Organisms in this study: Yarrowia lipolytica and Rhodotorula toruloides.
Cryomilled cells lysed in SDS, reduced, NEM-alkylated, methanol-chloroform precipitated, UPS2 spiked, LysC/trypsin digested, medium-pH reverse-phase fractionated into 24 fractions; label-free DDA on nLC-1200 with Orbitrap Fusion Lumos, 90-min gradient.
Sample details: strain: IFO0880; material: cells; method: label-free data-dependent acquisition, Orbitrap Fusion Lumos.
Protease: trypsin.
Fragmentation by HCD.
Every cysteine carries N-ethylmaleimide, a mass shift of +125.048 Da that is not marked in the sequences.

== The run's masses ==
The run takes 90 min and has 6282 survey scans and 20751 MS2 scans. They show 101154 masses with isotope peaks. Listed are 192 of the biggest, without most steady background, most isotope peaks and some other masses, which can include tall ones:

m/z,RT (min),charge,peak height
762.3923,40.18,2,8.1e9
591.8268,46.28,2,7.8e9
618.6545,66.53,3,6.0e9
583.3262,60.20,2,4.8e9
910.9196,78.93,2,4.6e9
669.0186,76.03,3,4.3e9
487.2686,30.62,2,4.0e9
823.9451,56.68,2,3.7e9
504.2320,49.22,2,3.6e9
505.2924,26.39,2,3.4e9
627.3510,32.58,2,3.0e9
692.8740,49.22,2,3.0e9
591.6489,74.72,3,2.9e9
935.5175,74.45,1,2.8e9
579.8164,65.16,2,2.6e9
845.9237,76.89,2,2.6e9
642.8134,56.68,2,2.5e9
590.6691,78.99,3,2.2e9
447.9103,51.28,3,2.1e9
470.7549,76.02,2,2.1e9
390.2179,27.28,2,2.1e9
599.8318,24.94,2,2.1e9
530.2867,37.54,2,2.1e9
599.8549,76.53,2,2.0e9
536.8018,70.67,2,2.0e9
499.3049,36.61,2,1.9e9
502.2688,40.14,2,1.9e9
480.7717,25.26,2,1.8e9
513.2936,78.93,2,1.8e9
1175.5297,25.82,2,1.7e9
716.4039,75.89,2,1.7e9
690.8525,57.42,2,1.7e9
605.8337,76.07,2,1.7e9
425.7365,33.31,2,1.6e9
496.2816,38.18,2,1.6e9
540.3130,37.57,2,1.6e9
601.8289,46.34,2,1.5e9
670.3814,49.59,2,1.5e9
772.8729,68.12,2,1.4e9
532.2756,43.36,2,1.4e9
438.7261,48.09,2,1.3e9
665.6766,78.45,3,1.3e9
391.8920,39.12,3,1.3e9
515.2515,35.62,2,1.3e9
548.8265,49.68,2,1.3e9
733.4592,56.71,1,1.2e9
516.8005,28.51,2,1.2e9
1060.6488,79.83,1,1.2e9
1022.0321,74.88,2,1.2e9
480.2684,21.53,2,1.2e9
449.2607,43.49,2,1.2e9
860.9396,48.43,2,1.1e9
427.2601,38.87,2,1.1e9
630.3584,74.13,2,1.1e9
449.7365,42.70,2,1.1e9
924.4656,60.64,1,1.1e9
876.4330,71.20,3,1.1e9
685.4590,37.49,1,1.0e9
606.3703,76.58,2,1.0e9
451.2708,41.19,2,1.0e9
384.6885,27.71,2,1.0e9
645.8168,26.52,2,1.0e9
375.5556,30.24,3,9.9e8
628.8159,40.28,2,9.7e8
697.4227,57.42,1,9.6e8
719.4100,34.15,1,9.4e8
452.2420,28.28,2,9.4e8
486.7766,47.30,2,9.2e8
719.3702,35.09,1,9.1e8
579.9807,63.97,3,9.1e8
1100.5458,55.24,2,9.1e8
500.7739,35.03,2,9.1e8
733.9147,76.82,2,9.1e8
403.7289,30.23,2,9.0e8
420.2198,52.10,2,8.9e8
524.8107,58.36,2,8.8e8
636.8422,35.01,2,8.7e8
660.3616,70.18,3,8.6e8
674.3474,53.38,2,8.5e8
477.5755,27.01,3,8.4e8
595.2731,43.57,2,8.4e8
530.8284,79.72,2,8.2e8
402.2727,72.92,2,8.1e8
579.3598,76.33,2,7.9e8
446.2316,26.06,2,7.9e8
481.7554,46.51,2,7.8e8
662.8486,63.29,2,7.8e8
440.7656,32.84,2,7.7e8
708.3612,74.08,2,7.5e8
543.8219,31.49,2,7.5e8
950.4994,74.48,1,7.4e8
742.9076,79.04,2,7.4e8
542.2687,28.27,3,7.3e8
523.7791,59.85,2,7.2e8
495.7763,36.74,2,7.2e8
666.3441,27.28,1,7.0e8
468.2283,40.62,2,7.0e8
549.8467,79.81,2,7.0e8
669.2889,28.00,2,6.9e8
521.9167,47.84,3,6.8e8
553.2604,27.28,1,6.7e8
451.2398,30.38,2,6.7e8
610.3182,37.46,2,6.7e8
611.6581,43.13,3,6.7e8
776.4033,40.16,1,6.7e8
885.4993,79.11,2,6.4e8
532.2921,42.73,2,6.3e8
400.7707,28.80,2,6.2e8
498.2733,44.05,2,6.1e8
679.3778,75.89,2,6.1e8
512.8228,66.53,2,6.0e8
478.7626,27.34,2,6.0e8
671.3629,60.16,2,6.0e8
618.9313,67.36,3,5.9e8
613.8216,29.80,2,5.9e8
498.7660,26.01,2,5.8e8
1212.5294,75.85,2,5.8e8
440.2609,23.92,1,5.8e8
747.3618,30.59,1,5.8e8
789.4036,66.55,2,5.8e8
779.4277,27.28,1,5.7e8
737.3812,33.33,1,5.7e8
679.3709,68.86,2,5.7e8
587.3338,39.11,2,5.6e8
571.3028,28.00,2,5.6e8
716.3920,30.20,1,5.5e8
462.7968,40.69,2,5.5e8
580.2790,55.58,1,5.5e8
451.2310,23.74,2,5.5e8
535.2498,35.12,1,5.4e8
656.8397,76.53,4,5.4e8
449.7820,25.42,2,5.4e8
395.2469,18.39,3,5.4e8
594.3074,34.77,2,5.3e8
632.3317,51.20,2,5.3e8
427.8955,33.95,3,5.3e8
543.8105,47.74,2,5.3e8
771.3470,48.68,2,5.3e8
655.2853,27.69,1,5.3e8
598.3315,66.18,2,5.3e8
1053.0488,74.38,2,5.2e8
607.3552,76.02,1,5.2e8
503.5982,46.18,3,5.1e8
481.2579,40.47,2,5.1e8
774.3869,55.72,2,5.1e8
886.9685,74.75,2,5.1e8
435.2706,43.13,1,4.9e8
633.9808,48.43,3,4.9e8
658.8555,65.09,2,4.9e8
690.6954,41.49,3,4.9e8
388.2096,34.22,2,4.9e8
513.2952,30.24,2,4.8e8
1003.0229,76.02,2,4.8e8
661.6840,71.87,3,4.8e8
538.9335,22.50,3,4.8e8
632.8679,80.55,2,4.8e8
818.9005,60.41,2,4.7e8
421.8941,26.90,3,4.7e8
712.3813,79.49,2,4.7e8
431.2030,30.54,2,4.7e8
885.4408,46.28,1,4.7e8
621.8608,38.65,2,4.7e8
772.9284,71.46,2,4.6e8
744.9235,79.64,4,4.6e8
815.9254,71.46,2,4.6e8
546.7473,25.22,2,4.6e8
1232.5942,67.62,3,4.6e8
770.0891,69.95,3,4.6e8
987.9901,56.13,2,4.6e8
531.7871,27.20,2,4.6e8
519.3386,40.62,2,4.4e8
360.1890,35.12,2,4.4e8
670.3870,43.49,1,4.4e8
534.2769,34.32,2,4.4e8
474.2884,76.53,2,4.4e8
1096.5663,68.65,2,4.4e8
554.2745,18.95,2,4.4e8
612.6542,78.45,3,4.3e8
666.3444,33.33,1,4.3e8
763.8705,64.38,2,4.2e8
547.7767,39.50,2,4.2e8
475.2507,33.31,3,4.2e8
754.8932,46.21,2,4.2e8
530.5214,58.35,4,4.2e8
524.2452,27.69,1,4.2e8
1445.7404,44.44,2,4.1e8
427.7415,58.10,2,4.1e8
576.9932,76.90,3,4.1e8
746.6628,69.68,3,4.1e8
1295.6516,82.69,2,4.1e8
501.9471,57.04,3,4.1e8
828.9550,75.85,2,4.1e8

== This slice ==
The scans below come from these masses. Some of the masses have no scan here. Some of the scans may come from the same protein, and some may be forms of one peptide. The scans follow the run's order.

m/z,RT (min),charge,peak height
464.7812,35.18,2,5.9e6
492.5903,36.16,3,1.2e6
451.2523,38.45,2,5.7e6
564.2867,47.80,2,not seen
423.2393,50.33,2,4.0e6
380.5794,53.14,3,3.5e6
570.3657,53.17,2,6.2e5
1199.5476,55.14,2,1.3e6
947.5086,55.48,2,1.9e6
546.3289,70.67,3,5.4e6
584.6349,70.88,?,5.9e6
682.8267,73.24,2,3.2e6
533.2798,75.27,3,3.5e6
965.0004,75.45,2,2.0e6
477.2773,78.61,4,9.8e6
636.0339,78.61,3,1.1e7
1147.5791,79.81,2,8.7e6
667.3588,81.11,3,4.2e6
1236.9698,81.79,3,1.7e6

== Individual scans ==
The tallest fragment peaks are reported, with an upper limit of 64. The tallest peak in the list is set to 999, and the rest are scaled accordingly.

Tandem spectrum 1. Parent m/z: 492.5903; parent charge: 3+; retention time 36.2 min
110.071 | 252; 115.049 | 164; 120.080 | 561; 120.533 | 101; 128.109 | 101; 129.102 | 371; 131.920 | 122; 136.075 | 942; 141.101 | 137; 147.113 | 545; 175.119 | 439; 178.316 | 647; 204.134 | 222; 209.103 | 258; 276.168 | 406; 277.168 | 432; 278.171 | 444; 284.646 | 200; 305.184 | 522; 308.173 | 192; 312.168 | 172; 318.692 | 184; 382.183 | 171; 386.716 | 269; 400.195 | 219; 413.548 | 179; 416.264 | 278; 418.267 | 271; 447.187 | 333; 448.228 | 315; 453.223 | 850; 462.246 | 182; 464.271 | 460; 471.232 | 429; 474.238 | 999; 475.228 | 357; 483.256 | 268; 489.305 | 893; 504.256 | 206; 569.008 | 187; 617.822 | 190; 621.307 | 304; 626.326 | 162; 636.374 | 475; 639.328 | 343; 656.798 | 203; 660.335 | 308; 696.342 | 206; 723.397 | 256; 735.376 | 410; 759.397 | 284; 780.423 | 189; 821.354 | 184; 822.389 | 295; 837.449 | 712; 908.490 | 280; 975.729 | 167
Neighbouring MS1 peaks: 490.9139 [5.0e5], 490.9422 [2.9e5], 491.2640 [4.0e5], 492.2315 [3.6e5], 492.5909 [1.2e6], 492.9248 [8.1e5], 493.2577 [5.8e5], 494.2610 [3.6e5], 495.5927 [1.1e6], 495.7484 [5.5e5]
Possible identities:
1) ENRAPAGGSFALTGK	0.99
Protein: Monopolin complex subunit Csm1/Pcs1 C-terminal domain-containing protein (AAT19DRAFT_15743, A0A2T0A4T9)
Peak assignments: GG internal (115.05), imm F (120.08), y(1)-H2O (129.10), y(1) (147.11), y(2) (204.13), b(5)^2 (284.65), y(3) (305.18), y(6)^2 (318.69), b(3)-H2O (382.18), b(3) (400.20), y(4) (418.27), b(4)-H2O (453.22), b(4) (471.23), y(5) (489.31), b(6)-H2O (621.31), y(6) (636.37), b(6) (639.33), b(7) (696.34), y(7) (723.40), y(8) (780.42), b(9)-H2O (822.39), y(9) (837.45), y(10) (908.49)

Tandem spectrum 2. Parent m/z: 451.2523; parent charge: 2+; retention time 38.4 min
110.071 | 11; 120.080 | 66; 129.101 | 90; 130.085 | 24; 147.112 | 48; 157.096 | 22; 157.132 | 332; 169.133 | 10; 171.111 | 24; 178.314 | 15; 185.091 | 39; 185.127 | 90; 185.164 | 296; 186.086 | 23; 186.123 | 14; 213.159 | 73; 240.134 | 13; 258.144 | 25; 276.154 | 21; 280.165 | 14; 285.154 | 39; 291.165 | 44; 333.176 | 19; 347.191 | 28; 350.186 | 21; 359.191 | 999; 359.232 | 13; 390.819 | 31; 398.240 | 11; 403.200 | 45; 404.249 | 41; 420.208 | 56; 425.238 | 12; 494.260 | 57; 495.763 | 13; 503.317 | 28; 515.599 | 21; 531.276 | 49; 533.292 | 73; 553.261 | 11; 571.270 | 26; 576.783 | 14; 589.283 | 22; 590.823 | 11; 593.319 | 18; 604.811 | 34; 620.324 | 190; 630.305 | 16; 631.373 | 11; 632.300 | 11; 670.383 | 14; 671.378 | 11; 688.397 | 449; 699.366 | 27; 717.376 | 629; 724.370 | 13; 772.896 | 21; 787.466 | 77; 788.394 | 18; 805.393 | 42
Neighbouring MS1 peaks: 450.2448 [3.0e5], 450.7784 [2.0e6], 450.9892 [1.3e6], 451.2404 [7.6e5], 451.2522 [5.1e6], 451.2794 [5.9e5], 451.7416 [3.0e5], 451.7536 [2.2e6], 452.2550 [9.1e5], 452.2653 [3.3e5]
Possible identities:
1) ALPSLSGEK	0.99
Protein: Serine/threonine-protein phosphatase 2A activator (RHTO0S_01e16930g, A0A061ANB0)
Peak assignments: y(1)-H2O (129.10), y(1)-NH3 (130.09), y(1) (147.11), PS-CO internal (157.10), a(2) (157.13), PS internal (185.09), b(2) (185.13), y(2)-H2O (258.14), y(2) (276.15), y(3) (333.18), y(7)-H2O^2 (350.19), y(7)^2 (359.19), y(4) (420.21), y(5) (533.29), PSLSGE internal (571.27), y(6) (620.32), y(7)-H2O (699.37), y(7) (717.38)

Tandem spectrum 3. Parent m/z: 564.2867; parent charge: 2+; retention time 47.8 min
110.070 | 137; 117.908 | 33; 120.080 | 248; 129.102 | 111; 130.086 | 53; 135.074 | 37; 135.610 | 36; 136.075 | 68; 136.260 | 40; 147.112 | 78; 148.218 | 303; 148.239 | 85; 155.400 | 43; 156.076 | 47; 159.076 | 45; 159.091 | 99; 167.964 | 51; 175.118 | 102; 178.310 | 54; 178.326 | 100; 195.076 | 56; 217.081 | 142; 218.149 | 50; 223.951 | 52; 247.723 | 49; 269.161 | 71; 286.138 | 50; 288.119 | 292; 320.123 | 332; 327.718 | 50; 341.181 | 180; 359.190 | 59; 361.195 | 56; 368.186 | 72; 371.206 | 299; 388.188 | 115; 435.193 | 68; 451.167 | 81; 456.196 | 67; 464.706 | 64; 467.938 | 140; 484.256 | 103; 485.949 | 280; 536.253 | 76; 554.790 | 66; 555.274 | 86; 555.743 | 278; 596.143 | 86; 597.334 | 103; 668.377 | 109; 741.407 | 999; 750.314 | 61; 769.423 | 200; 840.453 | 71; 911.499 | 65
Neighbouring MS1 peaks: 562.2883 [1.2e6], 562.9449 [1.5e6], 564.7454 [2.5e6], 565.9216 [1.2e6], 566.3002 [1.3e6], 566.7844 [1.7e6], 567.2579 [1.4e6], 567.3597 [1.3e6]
Possible identities:
1) TDAATALSQLH	0.99
Protein: Thiamine pyrophosphate enzyme, N-terminal TPP binding domain-domain containing protein (AAT19DRAFT_10782, A0A2S9ZXY3)
Peak assignments: imm H (110.07), y(1) (156.08), b(2) (217.08), y(2) (269.16), b(3) (288.12), y(4) (484.26), precursor-H2O^2 (555.27), y(5) (597.33), y(6) (668.38), y(7) (769.42), y(8) (840.45), y(9) (911.50)

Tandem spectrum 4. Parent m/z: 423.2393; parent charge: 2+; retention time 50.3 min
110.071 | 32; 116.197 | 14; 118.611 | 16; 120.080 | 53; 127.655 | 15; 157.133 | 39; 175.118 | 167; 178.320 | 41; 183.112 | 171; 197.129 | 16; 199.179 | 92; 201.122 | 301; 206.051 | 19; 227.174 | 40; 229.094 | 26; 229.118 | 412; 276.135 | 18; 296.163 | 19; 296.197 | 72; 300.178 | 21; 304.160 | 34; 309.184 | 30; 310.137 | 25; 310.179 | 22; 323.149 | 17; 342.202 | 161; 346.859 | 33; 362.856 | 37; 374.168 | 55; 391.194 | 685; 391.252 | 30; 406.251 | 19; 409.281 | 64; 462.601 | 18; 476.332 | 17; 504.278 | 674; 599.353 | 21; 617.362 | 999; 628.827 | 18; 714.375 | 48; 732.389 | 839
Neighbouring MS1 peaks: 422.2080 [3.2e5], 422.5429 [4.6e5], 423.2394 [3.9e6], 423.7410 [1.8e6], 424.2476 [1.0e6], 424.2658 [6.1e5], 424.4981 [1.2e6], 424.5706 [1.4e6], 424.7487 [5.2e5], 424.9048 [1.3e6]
Possible identities:
1) LDLLSER	0.99
Protein: Ras-related protein RSR1 (Rt10032_c13g5121, A0A511KNK2)
Peak assignments: y(1) (175.12), LL-CO internal (199.18), a(2) (201.12), LL internal (227.17), b(2) (229.12), y(5)-H2O^2 (300.18), y(2) (304.16), y(5)^2 (309.18), b(3) (342.20), y(3)-NH3 (374.17), y(3) (391.19), y(4) (504.28), y(5)-H2O (599.35), y(5) (617.36), y(6)-H2O (714.38), y(6) (732.39)

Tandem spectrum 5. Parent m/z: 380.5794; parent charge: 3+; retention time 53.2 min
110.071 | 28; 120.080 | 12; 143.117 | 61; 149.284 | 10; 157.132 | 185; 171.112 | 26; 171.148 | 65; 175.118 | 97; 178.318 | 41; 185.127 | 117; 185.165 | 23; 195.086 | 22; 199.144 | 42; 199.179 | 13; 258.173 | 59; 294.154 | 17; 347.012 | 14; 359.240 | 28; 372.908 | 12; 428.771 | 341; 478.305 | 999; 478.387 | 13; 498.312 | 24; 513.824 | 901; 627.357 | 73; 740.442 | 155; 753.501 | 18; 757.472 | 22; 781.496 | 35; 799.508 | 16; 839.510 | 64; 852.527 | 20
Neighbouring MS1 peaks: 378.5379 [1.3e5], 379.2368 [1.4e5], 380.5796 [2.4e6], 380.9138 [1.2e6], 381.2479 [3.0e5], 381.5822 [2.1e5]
Possible identities:
1) LAVVIERLAR	0.99
Protein: Adenylosuccinate lyase (RHTO0S_03e01728g, A0A061AKE8)
Peak assignments: AV-CO internal (143.12), a(2) (157.13), AV internal (171.11), VV-CO internal (171.15), y(1) (175.12), b(2) (185.13), VV internal (199.14), y(4)^2 (258.17), y(3) (359.24), y(7)^2 (428.77), y(8)^2 (478.31), y(4)-NH3 (498.31), y(9)^2 (513.82), y(5)-NH3 (627.36), y(6)-NH3 (740.44), a(7) (753.50), y(6) (757.47), b(7) (781.50), y(7)-NH3 (839.51)

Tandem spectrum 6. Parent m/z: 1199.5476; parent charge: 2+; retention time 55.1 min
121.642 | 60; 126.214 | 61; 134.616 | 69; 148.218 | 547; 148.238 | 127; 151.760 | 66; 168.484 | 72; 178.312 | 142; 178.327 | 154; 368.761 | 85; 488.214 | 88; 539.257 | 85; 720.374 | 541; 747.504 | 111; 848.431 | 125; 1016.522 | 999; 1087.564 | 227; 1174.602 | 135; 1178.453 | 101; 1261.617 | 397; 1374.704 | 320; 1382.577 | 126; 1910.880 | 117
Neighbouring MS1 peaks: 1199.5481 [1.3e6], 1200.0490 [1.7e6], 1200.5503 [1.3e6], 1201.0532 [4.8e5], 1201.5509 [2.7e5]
Possible identities:
1) SGASNAGNDSYLSSAPAQPSFVDR	0.90
Protein: DASH complex subunit ASK1 (FGENESH: predicted gene_1.450, A0A0K3C4M6)
Peak assignments: b(6) (488.21), y(6) (720.37), y(7) (848.43), y(9) (1016.52), y(10) (1087.56), y(11) (1174.60), y(12) (1261.62), y(13) (1374.70), b(15) (1382.58), y(18) (1910.88)

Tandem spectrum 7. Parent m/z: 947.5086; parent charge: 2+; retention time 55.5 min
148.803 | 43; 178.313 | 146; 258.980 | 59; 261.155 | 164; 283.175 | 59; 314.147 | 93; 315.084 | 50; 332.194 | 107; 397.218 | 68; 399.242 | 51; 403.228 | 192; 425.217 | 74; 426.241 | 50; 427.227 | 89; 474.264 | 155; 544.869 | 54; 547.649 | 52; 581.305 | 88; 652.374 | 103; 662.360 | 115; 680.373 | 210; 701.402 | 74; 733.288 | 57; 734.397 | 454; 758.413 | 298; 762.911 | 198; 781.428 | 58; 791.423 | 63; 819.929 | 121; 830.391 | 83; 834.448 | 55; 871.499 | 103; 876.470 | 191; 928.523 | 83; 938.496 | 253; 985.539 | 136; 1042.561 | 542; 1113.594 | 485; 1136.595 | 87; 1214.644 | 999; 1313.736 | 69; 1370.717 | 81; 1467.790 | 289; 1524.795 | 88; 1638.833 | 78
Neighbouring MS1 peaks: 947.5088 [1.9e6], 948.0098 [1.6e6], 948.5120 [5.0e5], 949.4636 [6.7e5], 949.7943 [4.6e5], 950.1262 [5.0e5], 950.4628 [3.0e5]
Possible identities:
1) AALGGGPGVTAGGGLGGGLAAANK	0.99
Protein: Serine/threonine-protein phosphatase 2A 56 kDa regulatory subunit (FGENESH: predicted gene_7.32, A0A0K3CKS0)
Peak assignments: y(2) (261.16), y(3) (332.19), y(4) (403.23), b(6) (427.23), y(5) (474.26), b(8) (581.31), a(9) (652.37), b(9)-H2O (662.36), b(9) (680.37), y(8) (701.40), y(18)^2 (734.40), y(9) (758.41), y(19)^2 (762.91), b(10) (781.43), y(20)^2 (791.42), y(21)^2 (819.93), b(11)-H2O (834.45), y(10) (871.50), y(22)^2 (876.47), y(11) (928.52), precursor-H2O^2 (938.50), y(12) (985.54), y(13) (1042.56), y(14) (1113.59), b(15) (1136.60), y(15) (1214.64), y(16) (1313.74), y(17) (1370.72), y(18) (1467.79), y(19) (1524.80), y(21) (1638.83)

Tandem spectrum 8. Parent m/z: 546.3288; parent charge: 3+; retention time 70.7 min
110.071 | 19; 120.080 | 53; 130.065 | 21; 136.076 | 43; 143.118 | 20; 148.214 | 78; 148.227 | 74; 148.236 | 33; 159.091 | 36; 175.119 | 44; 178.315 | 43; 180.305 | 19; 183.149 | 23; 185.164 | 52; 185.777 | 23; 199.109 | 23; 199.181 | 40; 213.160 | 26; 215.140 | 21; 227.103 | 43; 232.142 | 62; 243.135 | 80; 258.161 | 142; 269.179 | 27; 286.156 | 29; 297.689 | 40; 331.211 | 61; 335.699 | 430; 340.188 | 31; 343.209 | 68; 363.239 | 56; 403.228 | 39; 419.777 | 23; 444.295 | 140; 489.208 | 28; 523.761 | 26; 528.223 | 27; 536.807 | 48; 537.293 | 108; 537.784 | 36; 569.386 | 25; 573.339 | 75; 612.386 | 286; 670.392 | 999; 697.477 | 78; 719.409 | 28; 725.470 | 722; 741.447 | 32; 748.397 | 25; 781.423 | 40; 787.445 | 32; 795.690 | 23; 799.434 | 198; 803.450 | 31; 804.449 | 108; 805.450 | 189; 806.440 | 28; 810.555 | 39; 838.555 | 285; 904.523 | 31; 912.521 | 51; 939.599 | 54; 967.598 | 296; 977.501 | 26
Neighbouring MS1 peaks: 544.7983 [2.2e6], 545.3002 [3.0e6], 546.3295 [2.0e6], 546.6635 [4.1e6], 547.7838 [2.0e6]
Possible identities:
1) RLIATGLLEPELVGR	0.99
Protein: Acyltransferase ChoActase/COT/CPT (FGENESH: predicted gene_10.16, A0A0K3CK59)
Peak assignments: y(1) (175.12), LV-CO internal (185.16), EP-CO internal (199.11), LV internal (213.16), LE-CO internal (215.14), EP internal (227.10), y(2) (232.14), LE internal (243.14), b(5)-H2O^2 (269.18), b(6)-H2O^2 (297.69), y(3) (331.21), y(6)^2 (335.70), LEP internal (340.19), b(7)^2 (363.24), b(8)^2 (419.78), y(4) (444.30), y(5) (573.34), b(6) (612.39), y(6) (670.39), a(7) (697.48), b(7) (725.47), y(7)-H2O (781.42), y(7) (799.43), a(8) (810.56), b(8) (838.56), y(8) (912.52), a(9) (939.60), b(9) (967.60)

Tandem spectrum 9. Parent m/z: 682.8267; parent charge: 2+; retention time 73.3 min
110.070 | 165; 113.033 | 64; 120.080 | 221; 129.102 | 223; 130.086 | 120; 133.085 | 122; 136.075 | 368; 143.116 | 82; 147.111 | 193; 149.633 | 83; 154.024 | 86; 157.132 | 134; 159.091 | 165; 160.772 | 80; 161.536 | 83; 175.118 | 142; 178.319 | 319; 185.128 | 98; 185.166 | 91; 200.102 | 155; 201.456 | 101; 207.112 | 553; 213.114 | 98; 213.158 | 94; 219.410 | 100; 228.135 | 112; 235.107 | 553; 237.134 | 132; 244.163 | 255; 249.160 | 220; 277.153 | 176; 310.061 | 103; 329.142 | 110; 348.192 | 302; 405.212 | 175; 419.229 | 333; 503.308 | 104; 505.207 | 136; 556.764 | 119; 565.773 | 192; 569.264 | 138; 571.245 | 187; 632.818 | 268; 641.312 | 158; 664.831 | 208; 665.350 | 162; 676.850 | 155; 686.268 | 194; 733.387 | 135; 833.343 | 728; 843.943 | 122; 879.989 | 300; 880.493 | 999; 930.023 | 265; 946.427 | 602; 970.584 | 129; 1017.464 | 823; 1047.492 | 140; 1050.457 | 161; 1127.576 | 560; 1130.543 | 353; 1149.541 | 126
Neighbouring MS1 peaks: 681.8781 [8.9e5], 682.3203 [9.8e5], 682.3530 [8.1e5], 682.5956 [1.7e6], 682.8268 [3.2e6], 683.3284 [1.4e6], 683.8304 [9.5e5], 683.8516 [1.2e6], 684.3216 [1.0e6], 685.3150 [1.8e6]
Possible identities:
1) SFLALFDGDHDK	0.99
Protein: Adenylosuccinate lyase (RHTO0S_03e01728g, A0A061AKE8)
Peak assignments: imm H (110.07), imm F (120.08), y(1)-H2O (129.10), y(1)-NH3 (130.09), y(1) (147.11), LA-CO internal (157.13), LA internal (185.13), a(2) (207.11), b(2) (235.11), b(3) (348.19), b(4) (419.23), y(10)-H2O^2 (556.76), y(10)^2 (565.77), y(5) (571.25), y(6) (686.27), y(7) (833.34), y(8) (946.43), y(9) (1017.46), y(10) (1130.54)

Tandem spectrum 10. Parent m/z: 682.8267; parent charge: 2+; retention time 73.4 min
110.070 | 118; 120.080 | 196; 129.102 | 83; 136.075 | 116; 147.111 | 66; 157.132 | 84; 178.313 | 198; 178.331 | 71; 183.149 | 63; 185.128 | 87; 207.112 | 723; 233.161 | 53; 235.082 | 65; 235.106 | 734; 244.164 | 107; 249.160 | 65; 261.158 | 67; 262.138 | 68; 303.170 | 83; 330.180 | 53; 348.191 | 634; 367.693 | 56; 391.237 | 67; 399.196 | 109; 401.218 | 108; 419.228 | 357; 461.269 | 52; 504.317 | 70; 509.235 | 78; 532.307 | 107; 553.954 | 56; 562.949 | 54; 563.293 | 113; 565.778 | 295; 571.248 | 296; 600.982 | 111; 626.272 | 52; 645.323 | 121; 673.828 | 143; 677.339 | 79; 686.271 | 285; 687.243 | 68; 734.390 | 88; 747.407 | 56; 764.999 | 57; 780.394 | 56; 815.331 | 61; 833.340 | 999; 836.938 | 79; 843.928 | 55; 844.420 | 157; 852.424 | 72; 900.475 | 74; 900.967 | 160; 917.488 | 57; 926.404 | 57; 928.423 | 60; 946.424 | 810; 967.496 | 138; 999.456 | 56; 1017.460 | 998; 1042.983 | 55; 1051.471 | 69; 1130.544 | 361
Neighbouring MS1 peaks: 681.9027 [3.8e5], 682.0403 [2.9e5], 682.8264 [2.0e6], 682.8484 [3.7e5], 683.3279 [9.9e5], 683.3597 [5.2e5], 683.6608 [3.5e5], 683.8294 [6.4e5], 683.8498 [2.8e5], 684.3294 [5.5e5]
The same precursor as scan 9 and at about the same time. The peaks in common include scan 9's y(1), y(5), y(6), y(7), y(8), y(9), y(10) and y(10)^2.
Possible identities:
1) SFLALFDGDHDK	0.99
Protein: Adenylosuccinate lyase (RHTO0S_03e01728g, A0A061AKE8)
Peak assignments: imm H (110.07), imm F (120.08), y(1)-H2O (129.10), y(1) (147.11), LA-CO internal (157.13), LA internal (185.13), a(2) (207.11), b(2) (235.11), FL internal (261.16), y(2) (262.14), b(3)-H2O (330.18), b(3) (348.19), y(3) (399.20), b(4)-H2O (401.22), b(4) (419.23), a(5) (504.32), y(9)^2 (509.24), b(5) (532.31), y(10)^2 (565.78), y(5) (571.25), precursor-H2O^2 (673.83), y(6) (686.27), y(7)-H2O (815.33), y(7) (833.34), y(8)-H2O (928.42), y(8) (946.42), y(9)-H2O (999.46), y(9) (1017.46), y(10) (1130.54)

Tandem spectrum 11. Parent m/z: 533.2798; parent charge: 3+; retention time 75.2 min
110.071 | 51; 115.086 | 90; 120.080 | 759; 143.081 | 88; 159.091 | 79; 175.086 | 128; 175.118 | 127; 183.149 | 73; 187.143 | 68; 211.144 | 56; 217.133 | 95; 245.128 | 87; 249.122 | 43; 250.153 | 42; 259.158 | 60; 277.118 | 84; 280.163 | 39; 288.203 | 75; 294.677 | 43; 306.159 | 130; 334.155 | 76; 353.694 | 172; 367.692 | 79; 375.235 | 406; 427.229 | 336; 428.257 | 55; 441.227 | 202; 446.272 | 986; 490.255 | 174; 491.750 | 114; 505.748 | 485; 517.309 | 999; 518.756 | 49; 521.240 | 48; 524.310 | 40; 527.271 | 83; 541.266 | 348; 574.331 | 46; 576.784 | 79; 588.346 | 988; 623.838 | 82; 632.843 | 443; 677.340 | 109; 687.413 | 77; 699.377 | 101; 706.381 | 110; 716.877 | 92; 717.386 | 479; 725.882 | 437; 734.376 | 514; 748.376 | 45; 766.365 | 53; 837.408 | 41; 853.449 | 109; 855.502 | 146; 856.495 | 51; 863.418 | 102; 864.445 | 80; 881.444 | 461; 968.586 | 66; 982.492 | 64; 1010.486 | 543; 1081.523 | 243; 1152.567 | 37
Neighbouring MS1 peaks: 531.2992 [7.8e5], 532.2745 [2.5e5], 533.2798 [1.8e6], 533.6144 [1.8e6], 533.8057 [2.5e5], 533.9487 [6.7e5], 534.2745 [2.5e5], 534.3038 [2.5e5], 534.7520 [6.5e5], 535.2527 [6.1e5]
Possible identities:
1) FWRPFFEAAASIR	0.99
Protein: DASH complex subunit ASK1 (FGENESH: predicted gene_1.450, A0A0K3C4M6)
Peak assignments: AA-CO internal (115.09), imm F (120.08), AA internal (143.08), imm W (159.09), y(1) (175.12), PF-CO internal (217.13), PF internal (245.13), FE-CO internal (249.12), y(5)-H2O^2 (250.15), y(5)^2 (259.16), FE internal (277.12), y(2) (288.20), y(6)^2 (294.68), a(2) (306.16), b(2) (334.16), b(5)^2 (367.69), y(3) (375.24), y(4)-H2O (428.26), b(6)^2 (441.23), y(4) (446.27), b(3) (490.26), b(7)^2 (505.75), y(5) (517.31), PFFE internal (521.24), precursor-H2O^3 (527.27), b(8)^2 (541.27), b(9)^2 (576.78), y(6) (588.35), y(11)-H2O^2 (623.84), y(11)^2 (632.84), y(7)-H2O (699.38), a(5) (706.38), y(12)-H2O^2 (716.88), y(7) (717.39), y(12)^2 (725.88), b(5) (734.38), a(6) (853.45), b(6) (881.44), a(7) (982.49), b(7) (1010.49), b(8) (1081.52), b(9) (1152.57)

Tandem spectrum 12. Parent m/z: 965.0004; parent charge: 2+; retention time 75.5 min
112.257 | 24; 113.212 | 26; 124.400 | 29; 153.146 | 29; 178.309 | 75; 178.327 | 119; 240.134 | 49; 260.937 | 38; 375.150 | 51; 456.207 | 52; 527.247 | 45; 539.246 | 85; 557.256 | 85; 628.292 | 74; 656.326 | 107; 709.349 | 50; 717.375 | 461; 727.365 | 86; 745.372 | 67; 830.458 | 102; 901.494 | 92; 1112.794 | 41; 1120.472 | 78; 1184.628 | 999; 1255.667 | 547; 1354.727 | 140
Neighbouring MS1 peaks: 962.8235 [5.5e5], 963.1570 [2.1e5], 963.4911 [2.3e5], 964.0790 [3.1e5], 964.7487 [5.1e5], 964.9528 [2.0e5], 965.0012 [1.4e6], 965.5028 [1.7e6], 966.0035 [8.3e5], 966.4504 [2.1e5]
Possible identities:
1) VTSEGTVAPWALPSLSGEK	0.90
Protein: Serine/threonine-protein phosphatase 2A activator (RHTO0S_01e16930g, A0A061ANB0)
Peak assignments: TSEG internal (375.15), b(5)-H2O (456.21), b(6)-H2O (557.26), b(7)-H2O (656.33), y(7) (717.38), b(8)-H2O (727.37), b(8) (745.37), y(8) (830.46), y(9) (901.49), y(11) (1184.63), y(12) (1255.67), y(13) (1354.73)

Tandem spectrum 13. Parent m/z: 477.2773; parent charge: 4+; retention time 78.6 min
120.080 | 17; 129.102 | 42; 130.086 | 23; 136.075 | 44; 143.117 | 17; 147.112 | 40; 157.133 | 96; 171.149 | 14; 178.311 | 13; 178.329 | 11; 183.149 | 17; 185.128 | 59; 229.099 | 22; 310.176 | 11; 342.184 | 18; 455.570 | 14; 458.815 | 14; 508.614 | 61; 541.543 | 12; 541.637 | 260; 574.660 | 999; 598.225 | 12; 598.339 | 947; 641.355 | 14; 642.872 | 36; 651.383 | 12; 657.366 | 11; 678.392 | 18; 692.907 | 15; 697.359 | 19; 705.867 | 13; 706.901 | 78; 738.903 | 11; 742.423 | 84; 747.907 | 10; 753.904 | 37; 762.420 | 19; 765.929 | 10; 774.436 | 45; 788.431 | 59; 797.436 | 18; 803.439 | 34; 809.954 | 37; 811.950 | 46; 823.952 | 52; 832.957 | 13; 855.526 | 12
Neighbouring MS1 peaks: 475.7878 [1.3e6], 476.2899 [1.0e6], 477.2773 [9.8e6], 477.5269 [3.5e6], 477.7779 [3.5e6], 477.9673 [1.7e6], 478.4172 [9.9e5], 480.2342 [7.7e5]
Relative to scan 5, the neutral mass is about 766.36 Da heavier. Recurring here: that scan's b(2). Moved by the same mass, divided by the ion's charge: scan 5's y(4)^2 to 641.36 (y(10)^2 here), y(7)^2 to 811.95 (y(13)^2 here).
Possible identities:
1) LAVVIERLARFAEQYK	0.99
Protein: Adenylosuccinate lyase (RHTO0S_03e01728g, A0A061AKE8)
Peak assignments: imm F (120.08), y(1)-H2O (129.10), y(1)-NH3 (130.09), imm Y (136.08), y(1) (147.11), a(2) (157.13), b(2) (185.13), y(2) (310.18), y(12)^3 (508.61), y(13)^3 (541.64), y(14)^3 (574.66), y(15)^3 (598.34), y(10)^2 (641.36), y(11)-NH3^2 (697.36), y(12)-NH3^2 (753.90), y(12)^2 (762.42), y(13)-NH3^2 (803.44), y(13)^2 (811.95)

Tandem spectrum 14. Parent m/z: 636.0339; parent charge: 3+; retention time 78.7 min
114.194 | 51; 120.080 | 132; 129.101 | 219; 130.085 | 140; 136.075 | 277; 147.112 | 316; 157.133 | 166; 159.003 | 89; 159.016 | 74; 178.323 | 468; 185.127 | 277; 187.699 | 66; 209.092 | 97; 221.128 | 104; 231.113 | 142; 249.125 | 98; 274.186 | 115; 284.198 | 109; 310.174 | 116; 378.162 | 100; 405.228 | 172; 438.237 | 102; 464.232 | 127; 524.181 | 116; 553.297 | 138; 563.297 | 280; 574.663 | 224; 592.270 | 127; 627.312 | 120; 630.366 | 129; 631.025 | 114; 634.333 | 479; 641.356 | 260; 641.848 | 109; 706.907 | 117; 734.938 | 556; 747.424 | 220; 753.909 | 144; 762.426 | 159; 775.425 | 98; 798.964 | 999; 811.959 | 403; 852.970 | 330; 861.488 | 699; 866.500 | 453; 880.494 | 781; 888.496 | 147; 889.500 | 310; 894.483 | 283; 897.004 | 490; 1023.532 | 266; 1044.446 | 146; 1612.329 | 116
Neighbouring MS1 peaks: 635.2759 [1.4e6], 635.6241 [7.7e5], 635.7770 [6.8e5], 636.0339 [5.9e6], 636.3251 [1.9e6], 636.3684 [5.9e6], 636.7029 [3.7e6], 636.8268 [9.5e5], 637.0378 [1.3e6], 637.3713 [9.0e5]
Same neutral mass as scan 13, at another charge and at about the same time. Shared peaks include scan 13's b(2), y(1), y(2), y(10)^2, y(12)^2, y(13)^2 and y(14)^3.
Possible identities:
1) LAVVIERLARFAEQYK	0.99
Protein: Adenylosuccinate lyase (RHTO0S_03e01728g, A0A061AKE8)
Peak assignments: imm F (120.08), y(1)-H2O (129.10), y(1)-NH3 (130.09), imm Y (136.08), y(1) (147.11), a(2) (157.13), b(2) (185.13), b(3) (284.20), y(2) (310.17), y(3) (438.24), y(9)^2 (563.30), y(14)^3 (574.66), precursor-NH3^3 (630.37), y(10)^2 (641.36), b(13)^2 (734.94), y(12)-NH3^2 (753.91), y(12)^2 (762.43), b(14)^2 (798.96), y(13)^2 (811.96), y(14)-NH3^2 (852.97), y(14)^2 (861.49), b(15)^2 (880.49), y(15)-NH3^2 (888.50), y(15)^2 (897.00)
Looks chimeric with: FTEFLAVMTGR, charge 2, m/z 636.33; its peaks: b(2) (249.13), y(4) (464.23), y(6) (634.33), y(8) (894.48), y(9) (1023.53)

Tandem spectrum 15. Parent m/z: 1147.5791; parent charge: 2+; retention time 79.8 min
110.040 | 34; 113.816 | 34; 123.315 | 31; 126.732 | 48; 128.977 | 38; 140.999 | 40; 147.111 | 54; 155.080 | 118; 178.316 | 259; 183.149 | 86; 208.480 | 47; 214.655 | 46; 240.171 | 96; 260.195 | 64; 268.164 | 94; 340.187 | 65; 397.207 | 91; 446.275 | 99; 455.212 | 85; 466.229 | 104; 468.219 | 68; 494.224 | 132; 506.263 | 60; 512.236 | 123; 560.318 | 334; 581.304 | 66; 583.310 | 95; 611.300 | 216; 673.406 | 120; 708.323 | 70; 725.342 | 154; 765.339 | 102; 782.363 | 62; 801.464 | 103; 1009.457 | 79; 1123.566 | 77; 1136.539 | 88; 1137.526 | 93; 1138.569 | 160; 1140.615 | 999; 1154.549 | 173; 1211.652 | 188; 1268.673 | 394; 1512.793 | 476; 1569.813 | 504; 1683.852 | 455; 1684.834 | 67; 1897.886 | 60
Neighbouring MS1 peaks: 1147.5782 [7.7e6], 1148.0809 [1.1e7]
Possible identities:
1) GPIEDVNGPFGAPNQQINWLK	0.99
Protein: Purple acid phosphatase (FGENESH: predicted gene_10.38, A0A0K3CLM7)
Peak assignments: y(1) (147.11), b(2) (155.08), a(3) (240.17), y(2) (260.20), b(3) (268.16), PIE internal (340.19), b(4) (397.21), y(3) (446.28), PIED internal (455.21), PNQQ internal (468.22), b(5)-H2O (494.22), b(5) (512.24), y(4) (560.32), PNQQI internal (581.30), a(6) (583.31), b(6) (611.30), y(5) (673.41), b(7)-NH3 (708.32), b(7) (725.34), b(8)-NH3 (765.34), b(8) (782.36), y(6) (801.46), b(10)-NH3 (1009.46), b(12)-H2O (1136.54), b(12)-NH3 (1137.53), precursor-H2O^2 (1138.57), y(9) (1140.62), b(12) (1154.55), y(10) (1211.65), y(11) (1268.67), y(13) (1512.79), y(14) (1569.81), y(15) (1683.85)

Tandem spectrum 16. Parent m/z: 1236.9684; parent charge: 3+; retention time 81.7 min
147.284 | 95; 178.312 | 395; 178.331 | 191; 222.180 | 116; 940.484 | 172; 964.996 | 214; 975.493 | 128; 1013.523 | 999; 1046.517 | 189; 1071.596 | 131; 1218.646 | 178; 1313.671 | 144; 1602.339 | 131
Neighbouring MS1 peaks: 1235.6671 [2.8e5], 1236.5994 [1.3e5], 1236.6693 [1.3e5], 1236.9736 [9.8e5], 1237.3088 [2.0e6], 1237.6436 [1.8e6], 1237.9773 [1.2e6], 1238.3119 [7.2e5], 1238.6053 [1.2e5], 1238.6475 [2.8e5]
Possible identities:
1) TSAVPFPTSSAPVAPSVSPPPGASSTIATANLASVTGDAK	0.60
2) none of these	0.40
Protein: Serine/threonine-protein phosphatase 2A 56 kDa regulatory subunit (FGENESH: predicted gene_7.32, A0A0K3CKS0), if the peptide is right
Peak assignments: y(21)^2 (965.00), b(10) (975.49), y(22)^2 (1013.52), b(11) (1046.52), y(13) (1218.65), b(14) (1313.67)

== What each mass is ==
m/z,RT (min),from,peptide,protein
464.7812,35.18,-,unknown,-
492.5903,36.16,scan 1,ENRAPAGGSFALTGK,Monopolin complex subunit Csm1/Pcs1 C-terminal domain-containing protein (A0A2T0A4T9)
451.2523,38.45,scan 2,ALPSLSGEK,Serine/threonine-protein phosphatase 2A activator (A0A061ANB0)
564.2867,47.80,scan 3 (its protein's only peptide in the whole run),TDAATALSQLH,"Thiamine pyrophosphate enzyme, N-terminal TPP binding domain-domain containing protein (A0A2S9ZXY3) (rests on one peptide)"
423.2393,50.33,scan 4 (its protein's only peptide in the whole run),LDLLSER,Ras-related protein RSR1 (A0A511KNK2) (rests on one peptide)
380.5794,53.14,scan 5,LAVVIERLAR,Adenylosuccinate lyase (A0A061AKE8)
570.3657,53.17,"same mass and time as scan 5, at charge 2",LAVVIERLAR,Adenylosuccinate lyase (A0A061AKE8)
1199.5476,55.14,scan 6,SGASNAGNDSYLSSAPAQPSFVDR,DASH complex subunit ASK1 (A0A0K3C4M6)
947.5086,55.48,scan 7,AALGGGPGVTAGGGLGGGLAAANK,Serine/threonine-protein phosphatase 2A 56 kDa regulatory subunit (A0A0K3CKS0)
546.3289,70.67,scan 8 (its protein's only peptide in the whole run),RLIATGLLEPELVGR,Acyltransferase ChoActase/COT/CPT (A0A0K3CK59) (rests on one peptide)
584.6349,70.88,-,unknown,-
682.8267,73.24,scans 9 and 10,SFLALFDGDHDK,Adenylosuccinate lyase (A0A061AKE8)
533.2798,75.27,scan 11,FWRPFFEAAASIR,DASH complex subunit ASK1 (A0A0K3C4M6)
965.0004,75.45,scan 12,VTSEGTVAPWALPSLSGEK,Serine/threonine-protein phosphatase 2A activator (A0A061ANB0)
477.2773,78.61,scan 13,LAVVIERLARFAEQYK,Adenylosuccinate lyase (A0A061AKE8)
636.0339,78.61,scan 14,LAVVIERLARFAEQYK,Adenylosuccinate lyase (A0A061AKE8)
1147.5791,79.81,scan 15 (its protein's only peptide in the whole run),GPIEDVNGPFGAPNQQINWLK,Purple acid phosphatase (A0A0K3CLM7) (rests on one peptide)
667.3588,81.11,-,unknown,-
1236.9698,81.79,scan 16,TSAVPFPTSSAPVAPSVSPPPGASSTIATANLASVTGDAK (uncertain),"Serine/threonine-protein phosphatase 2A 56 kDa regulatory subunit (A0A0K3CKS0), if the peptide is right"

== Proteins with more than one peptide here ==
- Scans 2 and 12: 2 peptides of Serine/threonine-protein phosphatase 2A activator (RHTO0S_01e16930g, A0A061ANB0). These scans cover residues 326-344 of its 420 residues.
- Scans 5, 9, 10, 13 and 14: 3 peptides of Adenylosuccinate lyase (RHTO0S_03e01728g, A0A061AKE8). These scans cover residues 131-146 and 203-214 of its 482 residues.
- Scans 6 and 11: 2 peptides of DASH complex subunit ASK1 (FGENESH: predicted gene_1.450, A0A0K3C4M6). These scans cover residues 86-98 and 457-480 of its 691 residues.